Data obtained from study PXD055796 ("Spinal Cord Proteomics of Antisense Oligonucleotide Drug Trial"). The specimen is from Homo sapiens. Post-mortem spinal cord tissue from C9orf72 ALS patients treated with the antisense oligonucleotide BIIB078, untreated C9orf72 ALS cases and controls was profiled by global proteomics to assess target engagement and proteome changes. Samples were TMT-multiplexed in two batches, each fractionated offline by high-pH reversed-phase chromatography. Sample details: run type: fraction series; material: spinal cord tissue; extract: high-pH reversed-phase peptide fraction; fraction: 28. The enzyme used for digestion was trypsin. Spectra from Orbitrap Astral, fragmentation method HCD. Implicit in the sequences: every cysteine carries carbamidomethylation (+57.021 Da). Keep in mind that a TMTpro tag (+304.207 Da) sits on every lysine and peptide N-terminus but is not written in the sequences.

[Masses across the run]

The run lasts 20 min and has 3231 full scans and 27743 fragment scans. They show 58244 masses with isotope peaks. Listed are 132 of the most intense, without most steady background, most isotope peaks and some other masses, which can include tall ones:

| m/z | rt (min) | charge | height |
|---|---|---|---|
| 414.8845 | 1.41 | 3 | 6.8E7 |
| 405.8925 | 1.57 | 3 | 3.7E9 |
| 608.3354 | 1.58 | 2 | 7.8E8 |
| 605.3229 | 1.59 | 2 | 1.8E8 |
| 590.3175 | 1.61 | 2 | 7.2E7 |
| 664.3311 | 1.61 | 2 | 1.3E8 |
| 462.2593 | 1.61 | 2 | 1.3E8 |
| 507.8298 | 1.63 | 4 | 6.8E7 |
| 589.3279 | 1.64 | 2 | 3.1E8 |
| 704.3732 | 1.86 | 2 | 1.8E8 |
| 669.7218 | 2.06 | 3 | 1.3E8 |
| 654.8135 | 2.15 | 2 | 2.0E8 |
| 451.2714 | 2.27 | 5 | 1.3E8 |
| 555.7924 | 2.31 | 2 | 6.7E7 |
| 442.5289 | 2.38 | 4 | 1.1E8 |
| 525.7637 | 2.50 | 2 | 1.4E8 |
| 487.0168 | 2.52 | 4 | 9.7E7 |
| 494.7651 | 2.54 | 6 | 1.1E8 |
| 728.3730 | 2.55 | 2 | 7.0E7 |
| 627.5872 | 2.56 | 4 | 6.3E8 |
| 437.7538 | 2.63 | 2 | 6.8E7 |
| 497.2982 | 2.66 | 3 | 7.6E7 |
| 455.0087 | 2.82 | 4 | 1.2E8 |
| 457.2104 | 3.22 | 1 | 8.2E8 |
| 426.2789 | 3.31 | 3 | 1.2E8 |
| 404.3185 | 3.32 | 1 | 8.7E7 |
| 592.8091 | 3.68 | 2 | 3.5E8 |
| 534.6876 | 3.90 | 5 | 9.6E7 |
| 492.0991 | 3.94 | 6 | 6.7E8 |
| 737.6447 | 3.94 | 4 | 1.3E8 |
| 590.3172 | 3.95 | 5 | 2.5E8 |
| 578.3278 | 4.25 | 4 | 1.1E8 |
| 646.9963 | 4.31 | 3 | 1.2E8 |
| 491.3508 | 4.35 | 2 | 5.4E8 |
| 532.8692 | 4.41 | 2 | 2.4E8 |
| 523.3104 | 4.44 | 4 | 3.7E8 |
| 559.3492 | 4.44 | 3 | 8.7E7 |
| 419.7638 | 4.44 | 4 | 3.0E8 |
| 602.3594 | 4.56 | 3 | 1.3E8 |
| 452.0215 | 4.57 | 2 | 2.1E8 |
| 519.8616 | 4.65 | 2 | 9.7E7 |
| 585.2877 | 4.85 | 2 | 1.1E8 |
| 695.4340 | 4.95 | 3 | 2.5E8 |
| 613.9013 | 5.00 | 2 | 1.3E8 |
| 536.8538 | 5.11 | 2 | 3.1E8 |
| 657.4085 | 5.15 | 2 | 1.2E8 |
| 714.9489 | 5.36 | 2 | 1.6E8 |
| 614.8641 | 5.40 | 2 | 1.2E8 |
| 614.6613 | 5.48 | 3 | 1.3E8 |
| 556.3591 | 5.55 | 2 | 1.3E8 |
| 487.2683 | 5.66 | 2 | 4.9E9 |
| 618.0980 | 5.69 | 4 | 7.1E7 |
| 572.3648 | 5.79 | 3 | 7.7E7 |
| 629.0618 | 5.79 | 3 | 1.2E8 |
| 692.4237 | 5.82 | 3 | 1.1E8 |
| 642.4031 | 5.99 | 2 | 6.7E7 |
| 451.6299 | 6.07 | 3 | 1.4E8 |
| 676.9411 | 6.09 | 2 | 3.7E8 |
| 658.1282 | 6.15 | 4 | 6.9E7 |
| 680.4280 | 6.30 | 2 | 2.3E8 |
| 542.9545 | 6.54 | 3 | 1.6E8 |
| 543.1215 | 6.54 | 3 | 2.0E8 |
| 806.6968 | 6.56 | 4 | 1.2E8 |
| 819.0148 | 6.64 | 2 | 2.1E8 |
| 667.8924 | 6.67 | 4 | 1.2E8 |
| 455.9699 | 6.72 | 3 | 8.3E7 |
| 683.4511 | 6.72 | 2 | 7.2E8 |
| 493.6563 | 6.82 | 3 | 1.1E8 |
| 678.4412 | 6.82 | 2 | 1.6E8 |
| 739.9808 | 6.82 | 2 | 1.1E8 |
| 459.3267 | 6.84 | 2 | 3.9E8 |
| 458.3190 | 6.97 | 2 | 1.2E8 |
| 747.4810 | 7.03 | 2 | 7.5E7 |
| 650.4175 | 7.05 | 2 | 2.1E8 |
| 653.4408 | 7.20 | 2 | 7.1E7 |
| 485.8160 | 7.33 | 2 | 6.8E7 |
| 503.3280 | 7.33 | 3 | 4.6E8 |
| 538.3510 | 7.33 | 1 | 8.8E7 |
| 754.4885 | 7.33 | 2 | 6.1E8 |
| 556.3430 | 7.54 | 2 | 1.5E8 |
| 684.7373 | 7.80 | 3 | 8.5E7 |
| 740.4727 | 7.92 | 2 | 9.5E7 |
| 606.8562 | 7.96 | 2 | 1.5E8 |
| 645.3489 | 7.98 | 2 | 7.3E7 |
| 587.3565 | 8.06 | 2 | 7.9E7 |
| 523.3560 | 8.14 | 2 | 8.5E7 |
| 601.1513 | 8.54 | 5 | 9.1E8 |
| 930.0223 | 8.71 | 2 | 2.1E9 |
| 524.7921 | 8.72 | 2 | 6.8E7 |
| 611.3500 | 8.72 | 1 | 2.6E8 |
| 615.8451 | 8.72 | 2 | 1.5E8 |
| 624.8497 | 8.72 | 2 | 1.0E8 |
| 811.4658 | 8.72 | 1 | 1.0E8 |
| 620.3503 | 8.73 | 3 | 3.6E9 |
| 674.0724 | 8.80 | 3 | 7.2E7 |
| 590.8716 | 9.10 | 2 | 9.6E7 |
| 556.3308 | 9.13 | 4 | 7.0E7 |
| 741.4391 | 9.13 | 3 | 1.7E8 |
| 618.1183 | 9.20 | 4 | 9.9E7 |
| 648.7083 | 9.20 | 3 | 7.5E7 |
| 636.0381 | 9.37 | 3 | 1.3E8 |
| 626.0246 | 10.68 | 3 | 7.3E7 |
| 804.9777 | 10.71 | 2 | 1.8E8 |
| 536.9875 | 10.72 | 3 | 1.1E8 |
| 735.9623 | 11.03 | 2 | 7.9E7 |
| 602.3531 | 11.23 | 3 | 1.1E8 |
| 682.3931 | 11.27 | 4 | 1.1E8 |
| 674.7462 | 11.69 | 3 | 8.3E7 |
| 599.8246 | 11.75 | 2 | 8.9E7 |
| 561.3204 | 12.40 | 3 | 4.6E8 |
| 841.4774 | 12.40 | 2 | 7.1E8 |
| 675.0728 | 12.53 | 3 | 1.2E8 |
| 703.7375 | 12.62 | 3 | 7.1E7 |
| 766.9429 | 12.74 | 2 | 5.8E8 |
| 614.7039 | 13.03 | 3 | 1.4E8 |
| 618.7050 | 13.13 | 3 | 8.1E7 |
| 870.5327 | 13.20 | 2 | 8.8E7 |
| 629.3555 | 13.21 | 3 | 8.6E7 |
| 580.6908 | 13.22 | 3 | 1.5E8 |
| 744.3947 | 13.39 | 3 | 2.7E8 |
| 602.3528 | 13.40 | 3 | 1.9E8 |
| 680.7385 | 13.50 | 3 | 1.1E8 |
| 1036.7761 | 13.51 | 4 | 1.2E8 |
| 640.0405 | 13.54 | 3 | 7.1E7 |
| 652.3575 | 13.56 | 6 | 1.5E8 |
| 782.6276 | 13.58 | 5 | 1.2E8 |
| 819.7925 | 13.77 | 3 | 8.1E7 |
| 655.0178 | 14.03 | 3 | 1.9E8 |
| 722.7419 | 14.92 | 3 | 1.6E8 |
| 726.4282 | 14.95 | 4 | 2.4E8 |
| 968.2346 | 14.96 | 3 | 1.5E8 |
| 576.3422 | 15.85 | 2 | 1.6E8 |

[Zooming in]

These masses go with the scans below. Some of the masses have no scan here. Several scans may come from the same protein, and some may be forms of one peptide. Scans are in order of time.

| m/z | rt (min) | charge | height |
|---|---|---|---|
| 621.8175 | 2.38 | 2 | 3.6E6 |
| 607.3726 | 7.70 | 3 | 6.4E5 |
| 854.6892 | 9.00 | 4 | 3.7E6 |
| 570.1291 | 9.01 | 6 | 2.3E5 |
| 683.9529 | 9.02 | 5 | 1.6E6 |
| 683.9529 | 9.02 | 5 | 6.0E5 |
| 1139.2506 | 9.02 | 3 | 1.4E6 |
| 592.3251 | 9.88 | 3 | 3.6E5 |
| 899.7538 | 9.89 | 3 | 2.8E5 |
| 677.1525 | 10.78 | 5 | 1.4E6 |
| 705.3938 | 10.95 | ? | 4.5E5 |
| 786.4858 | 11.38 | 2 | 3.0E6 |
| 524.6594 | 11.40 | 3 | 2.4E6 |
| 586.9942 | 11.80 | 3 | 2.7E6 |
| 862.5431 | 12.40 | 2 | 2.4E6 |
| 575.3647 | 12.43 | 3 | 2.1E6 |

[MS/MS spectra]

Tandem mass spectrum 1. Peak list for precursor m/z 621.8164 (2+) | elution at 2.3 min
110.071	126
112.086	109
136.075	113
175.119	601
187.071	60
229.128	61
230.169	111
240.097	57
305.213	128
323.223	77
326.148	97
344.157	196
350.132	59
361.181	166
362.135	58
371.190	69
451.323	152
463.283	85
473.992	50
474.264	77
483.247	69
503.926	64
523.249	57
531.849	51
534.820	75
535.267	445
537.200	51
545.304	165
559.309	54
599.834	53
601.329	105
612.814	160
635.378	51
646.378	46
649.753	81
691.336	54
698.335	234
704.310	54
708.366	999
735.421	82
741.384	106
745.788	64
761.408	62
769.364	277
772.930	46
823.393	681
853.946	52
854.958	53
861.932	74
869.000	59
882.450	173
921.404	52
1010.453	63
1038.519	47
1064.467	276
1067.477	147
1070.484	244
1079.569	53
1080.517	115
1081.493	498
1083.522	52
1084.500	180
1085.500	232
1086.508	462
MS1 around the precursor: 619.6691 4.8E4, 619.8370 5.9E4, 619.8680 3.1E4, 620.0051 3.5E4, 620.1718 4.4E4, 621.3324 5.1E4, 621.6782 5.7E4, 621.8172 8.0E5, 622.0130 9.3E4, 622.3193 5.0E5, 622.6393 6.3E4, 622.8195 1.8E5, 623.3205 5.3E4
Best candidate: DDYALGER [near certain, 99%]
Ion assignments:
  112.086 immonium R-NH3
  136.075 immonium Y
  175.119 y1
  187.071 int GE
  305.213 whole tag
  344.157 y3-NH3
  350.132 int DYA
  361.181 y3
  371.190 int ALGE
  474.264 y4
  535.267 b2
  545.304 y5
  612.814 parent-H2O^2
  691.336 y6-NH3
  698.335 b3
  708.366 y6
  769.364 b4
  823.393 y7
  882.450 b5

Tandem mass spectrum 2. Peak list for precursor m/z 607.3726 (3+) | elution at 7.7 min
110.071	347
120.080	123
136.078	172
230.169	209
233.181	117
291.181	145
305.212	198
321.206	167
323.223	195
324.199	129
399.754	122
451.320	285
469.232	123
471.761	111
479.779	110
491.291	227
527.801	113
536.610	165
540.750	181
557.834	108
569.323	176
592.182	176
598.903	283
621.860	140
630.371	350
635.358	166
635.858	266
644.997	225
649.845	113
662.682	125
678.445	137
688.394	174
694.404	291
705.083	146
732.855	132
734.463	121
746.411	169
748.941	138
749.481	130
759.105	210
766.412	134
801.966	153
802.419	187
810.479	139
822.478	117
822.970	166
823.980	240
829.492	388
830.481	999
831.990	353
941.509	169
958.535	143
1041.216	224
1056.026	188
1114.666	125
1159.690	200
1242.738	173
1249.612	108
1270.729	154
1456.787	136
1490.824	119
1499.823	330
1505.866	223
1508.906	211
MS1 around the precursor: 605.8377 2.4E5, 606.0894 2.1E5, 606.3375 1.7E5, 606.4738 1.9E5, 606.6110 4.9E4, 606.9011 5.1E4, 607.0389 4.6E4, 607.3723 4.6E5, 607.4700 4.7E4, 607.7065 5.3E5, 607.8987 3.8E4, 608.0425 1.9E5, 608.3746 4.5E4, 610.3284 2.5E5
Best candidate: WRPVDLAQVK [near certain, 99%]
Ion assignments:
  305.212 whole tag
  324.199 b2^2
  451.320 y1
  479.779 b5^2
  491.291 b1
  527.801 b6-NH3^2
  630.371 b2-NH3
  635.858 b8^2
  678.445 y3
  749.481 y4
  941.509 b5-NH3
  958.535 b5
  1270.729 b8

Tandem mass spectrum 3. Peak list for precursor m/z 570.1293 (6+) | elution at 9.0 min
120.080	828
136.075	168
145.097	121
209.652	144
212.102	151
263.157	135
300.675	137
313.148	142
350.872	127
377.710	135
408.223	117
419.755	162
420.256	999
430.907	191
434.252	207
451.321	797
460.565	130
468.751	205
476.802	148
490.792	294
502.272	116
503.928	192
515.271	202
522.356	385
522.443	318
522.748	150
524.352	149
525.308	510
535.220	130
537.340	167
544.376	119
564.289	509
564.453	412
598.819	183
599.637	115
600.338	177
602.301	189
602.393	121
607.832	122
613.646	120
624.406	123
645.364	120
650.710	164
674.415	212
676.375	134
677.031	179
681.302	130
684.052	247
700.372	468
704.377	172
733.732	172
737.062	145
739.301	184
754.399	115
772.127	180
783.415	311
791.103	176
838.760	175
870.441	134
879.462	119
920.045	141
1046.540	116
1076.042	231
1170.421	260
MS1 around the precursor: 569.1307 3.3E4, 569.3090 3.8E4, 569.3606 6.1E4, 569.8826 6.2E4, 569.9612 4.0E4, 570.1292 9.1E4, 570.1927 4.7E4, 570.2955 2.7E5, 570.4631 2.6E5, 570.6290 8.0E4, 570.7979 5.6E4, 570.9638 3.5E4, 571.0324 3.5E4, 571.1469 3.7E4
Best candidate: HTGPGILSM[Oxidation]ANAGPNTNGSQFFICTAK [very likely, 90%]
Ion assignments:
  120.080 immonium F
  212.102 int GPG
  263.157 b2-H2O^2
  300.675 b3^2
  313.148 int PNT
  377.710 b5^2
  434.252 b6^2
  451.321 y1
  490.792 b7^2
  522.356 y2
  525.308 b2-H2O
  598.819 b9-H2O^2
  600.338 b3
  607.832 b9^2
  700.372 b11^2

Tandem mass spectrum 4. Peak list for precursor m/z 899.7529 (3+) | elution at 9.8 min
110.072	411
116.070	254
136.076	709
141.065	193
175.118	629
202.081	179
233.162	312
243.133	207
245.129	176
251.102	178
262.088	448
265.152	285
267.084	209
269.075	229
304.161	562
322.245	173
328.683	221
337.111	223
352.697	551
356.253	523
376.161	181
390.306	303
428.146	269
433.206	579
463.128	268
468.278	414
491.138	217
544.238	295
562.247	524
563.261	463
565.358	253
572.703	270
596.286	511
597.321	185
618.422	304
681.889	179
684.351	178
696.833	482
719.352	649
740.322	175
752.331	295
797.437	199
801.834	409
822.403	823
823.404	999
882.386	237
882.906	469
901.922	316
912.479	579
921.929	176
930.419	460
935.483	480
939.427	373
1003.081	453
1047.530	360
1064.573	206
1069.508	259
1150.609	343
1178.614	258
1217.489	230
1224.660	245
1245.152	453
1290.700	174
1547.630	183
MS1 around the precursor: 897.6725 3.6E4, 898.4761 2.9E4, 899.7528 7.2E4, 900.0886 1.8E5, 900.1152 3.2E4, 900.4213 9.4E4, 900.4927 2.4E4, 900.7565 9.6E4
Best candidate: YESLDYDNSENQLFLEEER [near certain, 99%]
Ion assignments:
  136.076 immonium Y
  175.118 y1
  304.161 y2
  433.206 y3
  468.278 b1
  544.238 y4-H2O
  562.247 y4
  597.321 b2
  684.351 b3
  797.437 b4
  822.403 y6
  912.479 b5
  935.483 y7

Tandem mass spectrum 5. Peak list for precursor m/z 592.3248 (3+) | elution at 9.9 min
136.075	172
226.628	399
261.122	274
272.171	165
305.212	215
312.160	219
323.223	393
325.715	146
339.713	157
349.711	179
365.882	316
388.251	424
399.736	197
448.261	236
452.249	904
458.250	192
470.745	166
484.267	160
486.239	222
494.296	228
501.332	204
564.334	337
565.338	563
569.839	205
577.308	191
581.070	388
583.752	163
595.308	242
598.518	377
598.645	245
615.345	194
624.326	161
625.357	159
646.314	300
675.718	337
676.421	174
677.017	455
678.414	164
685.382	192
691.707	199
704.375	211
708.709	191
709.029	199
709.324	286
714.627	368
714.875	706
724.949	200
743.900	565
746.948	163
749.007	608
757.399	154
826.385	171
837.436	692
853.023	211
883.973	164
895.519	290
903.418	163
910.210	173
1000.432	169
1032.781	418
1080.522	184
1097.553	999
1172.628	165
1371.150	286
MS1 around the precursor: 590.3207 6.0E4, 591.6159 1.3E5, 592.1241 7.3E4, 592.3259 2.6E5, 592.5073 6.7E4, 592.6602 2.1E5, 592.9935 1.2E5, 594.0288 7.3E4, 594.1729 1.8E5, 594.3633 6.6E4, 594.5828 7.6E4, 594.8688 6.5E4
Best candidate: M[Oxidation]LIPYIEHWPR [near certain, 99%]
Ion assignments:
  136.075 immonium Y
  272.171 y2
  305.212 whole tag
  452.249 b1
  458.250 y3
  501.332 b2-CH4SO
  565.338 b2
  595.308 y4
  678.414 b3
  826.385 int PYIEHW
  837.436 y6
  1080.522 y8-NH3
  1097.553 y8

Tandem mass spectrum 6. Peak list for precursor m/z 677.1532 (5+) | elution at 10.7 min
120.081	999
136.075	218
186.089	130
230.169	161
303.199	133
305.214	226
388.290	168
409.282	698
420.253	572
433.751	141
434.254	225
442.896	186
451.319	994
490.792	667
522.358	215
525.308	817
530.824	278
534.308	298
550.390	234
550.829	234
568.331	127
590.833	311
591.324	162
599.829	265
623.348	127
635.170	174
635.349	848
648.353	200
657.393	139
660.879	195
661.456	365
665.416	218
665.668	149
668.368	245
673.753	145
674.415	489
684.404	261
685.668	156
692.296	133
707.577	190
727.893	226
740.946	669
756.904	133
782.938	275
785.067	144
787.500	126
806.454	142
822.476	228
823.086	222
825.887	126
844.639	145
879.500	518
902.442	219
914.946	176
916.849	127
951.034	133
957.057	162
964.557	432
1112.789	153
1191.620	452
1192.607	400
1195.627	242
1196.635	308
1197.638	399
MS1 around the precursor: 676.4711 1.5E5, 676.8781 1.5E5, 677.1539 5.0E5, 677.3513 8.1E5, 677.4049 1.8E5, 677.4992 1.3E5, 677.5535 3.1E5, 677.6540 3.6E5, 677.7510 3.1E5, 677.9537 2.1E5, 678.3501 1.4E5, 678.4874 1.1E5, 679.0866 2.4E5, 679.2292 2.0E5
Best candidate: HTGPGILSMANAGPNT[Dehydrated]NGSQFFICTAK [long shot, 15%]; alternatively HTGPGILSMANAGPNTNGSQFFICT[Dehydrated]AK [long shot, 10%]; alternatively HTGPGILSMANAGPNTNGS[Dehydrated]QFFICTAK [long shot, 10%]
Ion assignments for the leading candidate:
  120.081 immonium F
  303.199 y3-H2O^2
  305.214 whole tag
  434.254 b6^2
  451.319 y1
  490.792 b7^2
  522.358 y2
  525.308 b2-H2O
  534.308 b8^2
  590.833 b9-H2O^2
  599.829 b9^2
  635.349 b10^2
  673.753 parent-NH3^5
  727.893 b12^2
  879.500 y5-NH3

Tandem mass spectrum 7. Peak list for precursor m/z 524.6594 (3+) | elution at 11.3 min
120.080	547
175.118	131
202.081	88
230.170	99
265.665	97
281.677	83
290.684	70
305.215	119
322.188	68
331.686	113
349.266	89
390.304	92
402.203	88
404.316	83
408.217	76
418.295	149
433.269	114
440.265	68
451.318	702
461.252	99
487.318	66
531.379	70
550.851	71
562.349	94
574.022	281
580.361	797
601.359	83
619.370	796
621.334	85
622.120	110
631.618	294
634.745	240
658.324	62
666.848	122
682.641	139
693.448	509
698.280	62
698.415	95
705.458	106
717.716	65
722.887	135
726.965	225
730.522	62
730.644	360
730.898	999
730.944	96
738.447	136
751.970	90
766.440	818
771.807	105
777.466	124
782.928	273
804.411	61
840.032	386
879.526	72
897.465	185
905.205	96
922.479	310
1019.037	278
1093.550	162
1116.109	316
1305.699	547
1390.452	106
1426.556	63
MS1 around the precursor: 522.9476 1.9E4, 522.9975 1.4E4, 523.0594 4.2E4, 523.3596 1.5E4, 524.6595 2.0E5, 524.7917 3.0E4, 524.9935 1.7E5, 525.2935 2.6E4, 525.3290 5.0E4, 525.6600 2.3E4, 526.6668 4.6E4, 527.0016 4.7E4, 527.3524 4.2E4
Best candidate: ISNFLLEK [near certain, 99%]
Ion assignments:
  120.080 immonium F
  281.677 y2-H2O^2
  290.684 y2^2
  305.215 whole tag
  390.304 a1
  418.295 b1
  451.318 y1
  487.318 b2-H2O
  562.349 y2-H2O
  580.361 y2
  601.359 b3-H2O
  619.370 b3
  693.448 y3
  738.447 a4
  766.440 b4
  879.526 b5

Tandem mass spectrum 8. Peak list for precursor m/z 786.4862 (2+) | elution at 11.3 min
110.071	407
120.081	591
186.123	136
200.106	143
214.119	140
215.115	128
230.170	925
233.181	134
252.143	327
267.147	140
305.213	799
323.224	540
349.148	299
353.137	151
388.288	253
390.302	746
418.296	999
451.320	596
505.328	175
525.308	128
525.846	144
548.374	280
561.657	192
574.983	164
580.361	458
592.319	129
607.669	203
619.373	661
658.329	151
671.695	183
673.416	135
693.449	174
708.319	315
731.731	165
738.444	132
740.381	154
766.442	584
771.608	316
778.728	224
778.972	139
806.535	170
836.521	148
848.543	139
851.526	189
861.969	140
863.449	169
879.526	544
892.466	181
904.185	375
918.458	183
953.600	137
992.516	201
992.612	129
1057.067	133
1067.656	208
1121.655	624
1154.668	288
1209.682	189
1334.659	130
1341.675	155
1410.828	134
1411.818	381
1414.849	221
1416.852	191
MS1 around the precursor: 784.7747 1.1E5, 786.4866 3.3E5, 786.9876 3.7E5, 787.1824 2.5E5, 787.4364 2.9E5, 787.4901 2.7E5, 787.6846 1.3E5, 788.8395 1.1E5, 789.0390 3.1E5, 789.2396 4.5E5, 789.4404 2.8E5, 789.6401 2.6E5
The same neutral mass as scan 7, at another charge and at about the same time. Shared peaks include scan 7's b1, b3, b4, b5, y1, y2 and y3.
Best candidate: ISNFLLEK [near certain, 99%]
Ion assignments:
  120.081 immonium F
  305.213 whole tag
  349.148 int SNF
  390.302 a1
  418.296 b1
  451.320 y1
  505.328 b2
  580.361 y2
  619.373 b3
  693.449 y3
  738.444 a4
  766.442 b4
  806.535 y4
  851.526 a5
  879.526 b5
  953.600 y5
  992.612 b6
  1067.656 y6
  1121.655 b7
  1154.668 y7

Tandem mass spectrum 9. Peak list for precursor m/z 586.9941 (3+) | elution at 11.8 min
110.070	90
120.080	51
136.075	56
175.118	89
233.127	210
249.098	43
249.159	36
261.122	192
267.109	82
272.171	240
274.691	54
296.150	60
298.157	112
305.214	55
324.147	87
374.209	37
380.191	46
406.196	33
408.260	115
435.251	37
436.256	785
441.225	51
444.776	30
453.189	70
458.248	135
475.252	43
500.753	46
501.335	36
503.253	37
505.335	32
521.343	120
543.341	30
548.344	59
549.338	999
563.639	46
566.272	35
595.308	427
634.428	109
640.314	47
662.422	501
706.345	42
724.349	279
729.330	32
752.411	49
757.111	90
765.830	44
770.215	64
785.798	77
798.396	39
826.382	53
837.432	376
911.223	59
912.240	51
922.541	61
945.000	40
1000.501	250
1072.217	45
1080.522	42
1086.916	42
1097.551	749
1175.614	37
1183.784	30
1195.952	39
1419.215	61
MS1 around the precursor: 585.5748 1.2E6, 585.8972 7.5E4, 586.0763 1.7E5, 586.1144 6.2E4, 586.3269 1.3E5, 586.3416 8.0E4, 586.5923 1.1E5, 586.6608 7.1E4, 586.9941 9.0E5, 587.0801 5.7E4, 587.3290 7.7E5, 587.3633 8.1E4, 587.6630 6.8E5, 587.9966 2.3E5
Compared with scan 5, this peptide measures about 15.99 Da lighter. The peaks in common include scan 5's y2, y3, y4, y6 and y8. Moved by the same mass: scan 5's b1 to 436.256, b2 to 549.338, b3 to 662.422.
Best candidate: MLIPYIEHWPR [near certain, 99%]
Ion assignments:
  110.070 immonium H
  136.075 immonium Y
  175.118 y1
  233.127 int PY-CO
  249.098 int EH-H2O
  261.122 int PY
  267.109 int EH
  272.171 y2
  296.150 int HW-CO
  298.157 y4^2
  305.214 whole tag
  324.147 int HW
  374.209 int IPY
  380.191 int IEH
  406.196 int YIE
  408.260 a1
  436.256 b1
  441.225 y3-NH3
  453.189 int EHW
  458.248 y3
  500.753 y7^2
  521.343 a2
  549.338 b2
  566.272 int IEHW
  595.308 y4
  634.428 a3
  662.422 b3
  706.345 y5-H2O
  724.349 y5
  826.382 int PYIEHW
  837.432 y6
  922.541 b5
  1000.501 y7
  1080.522 y8-NH3
  1097.551 y8

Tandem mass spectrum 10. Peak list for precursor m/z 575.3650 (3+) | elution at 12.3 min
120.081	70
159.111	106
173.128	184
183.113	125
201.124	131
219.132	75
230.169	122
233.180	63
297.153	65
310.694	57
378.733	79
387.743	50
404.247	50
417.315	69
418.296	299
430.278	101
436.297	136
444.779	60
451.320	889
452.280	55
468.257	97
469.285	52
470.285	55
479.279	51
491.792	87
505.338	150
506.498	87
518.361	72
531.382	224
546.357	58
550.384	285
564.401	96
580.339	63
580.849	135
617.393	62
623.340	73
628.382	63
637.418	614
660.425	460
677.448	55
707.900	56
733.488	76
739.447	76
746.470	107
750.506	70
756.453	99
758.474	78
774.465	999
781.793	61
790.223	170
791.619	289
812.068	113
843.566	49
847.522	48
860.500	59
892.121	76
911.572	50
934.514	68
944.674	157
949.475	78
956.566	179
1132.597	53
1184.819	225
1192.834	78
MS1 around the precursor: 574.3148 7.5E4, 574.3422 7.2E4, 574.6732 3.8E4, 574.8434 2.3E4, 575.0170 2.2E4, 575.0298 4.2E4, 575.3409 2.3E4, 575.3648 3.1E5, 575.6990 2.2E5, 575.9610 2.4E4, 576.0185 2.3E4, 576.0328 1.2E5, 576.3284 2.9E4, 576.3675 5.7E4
Best candidate: ILENISLSVK [near certain, 99%]
Ion assignments:
  173.128 int IS-CO
  183.113 int IS-H2O
  201.124 int IS
  418.296 b1
  451.320 y1
  531.382 b2
  550.384 y2
  637.418 y3
  660.425 b3
  733.488 y4-NH3
  746.470 a4
  750.506 y4
  756.453 b4-H2O
  774.465 b4
  956.566 b6-H2O

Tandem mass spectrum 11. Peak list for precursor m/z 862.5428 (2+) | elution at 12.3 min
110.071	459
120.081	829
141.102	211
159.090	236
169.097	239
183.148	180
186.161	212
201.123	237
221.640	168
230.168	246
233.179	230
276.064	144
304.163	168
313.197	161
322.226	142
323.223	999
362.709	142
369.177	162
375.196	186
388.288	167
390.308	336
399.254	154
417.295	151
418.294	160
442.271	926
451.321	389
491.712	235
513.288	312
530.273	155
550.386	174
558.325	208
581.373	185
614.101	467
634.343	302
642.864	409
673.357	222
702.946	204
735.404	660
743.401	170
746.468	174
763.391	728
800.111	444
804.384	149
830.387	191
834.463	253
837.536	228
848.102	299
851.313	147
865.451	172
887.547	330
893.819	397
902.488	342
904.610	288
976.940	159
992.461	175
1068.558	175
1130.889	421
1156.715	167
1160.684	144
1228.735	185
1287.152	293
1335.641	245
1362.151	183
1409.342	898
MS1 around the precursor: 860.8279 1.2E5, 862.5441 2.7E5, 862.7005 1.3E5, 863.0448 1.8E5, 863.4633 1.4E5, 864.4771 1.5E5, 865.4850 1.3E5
Same neutral mass as scan 10, at another charge and at about the same time. Shared peaks include that scan's b1, y1 and y2.
Best candidate: ILENISLSVK [very likely, 90%]
Ion assignments:
  390.308 a1
  418.294 b1
  451.321 y1
  550.386 y2
  837.536 y5
  887.547 b5

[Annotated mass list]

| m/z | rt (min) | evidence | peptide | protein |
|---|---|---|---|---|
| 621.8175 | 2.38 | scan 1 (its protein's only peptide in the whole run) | DDYALGER | RNF126 (rests on one peptide) |
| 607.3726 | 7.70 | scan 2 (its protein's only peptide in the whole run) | WRPVDLAQVK | L1CAM (rests on one peptide) |
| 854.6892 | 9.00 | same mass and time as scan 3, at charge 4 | HTGPGILSM[Oxidation]ANAGPNTNGSQFFICTAK | PPIA |
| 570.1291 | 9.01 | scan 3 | HTGPGILSM[Oxidation]ANAGPNTNGSQFFICTAK | PPIA |
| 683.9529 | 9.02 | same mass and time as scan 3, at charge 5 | HTGPGILSM[Oxidation]ANAGPNTNGSQFFICTAK | PPIA |
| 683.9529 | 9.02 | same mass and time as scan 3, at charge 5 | HTGPGILSM[Oxidation]ANAGPNTNGSQFFICTAK | PPIA |
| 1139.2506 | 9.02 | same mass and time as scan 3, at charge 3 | HTGPGILSM[Oxidation]ANAGPNTNGSQFFICTAK | PPIA |
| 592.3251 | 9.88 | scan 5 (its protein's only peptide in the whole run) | M[Oxidation]LIPYIEHWPR | COQ9 (rests on one peptide) |
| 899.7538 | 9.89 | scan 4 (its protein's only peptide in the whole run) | YESLDYDNSENQLFLEEER | CLCN7 (rests on one peptide) |
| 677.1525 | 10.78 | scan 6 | HTGPGILSMANAGPNT[Dehydrated]NGSQFFICTAK (only a guess) | PPIA, if the peptide is right |
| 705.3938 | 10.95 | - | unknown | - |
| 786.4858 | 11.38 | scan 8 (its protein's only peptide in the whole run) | ISNFLLEK | MYO1E (or a close relative) (rests on one peptide) |
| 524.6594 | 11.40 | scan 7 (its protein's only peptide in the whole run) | ISNFLLEK | MYO1E (or a close relative) (rests on one peptide) |
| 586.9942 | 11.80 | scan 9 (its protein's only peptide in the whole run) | MLIPYIEHWPR | COQ9 (rests on one peptide) |
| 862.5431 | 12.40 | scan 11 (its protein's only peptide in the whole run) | ILENISLSVK | PLEKHM2 (rests on one peptide) |
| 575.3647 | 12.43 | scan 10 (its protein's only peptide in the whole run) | ILENISLSVK | PLEKHM2 (rests on one peptide) |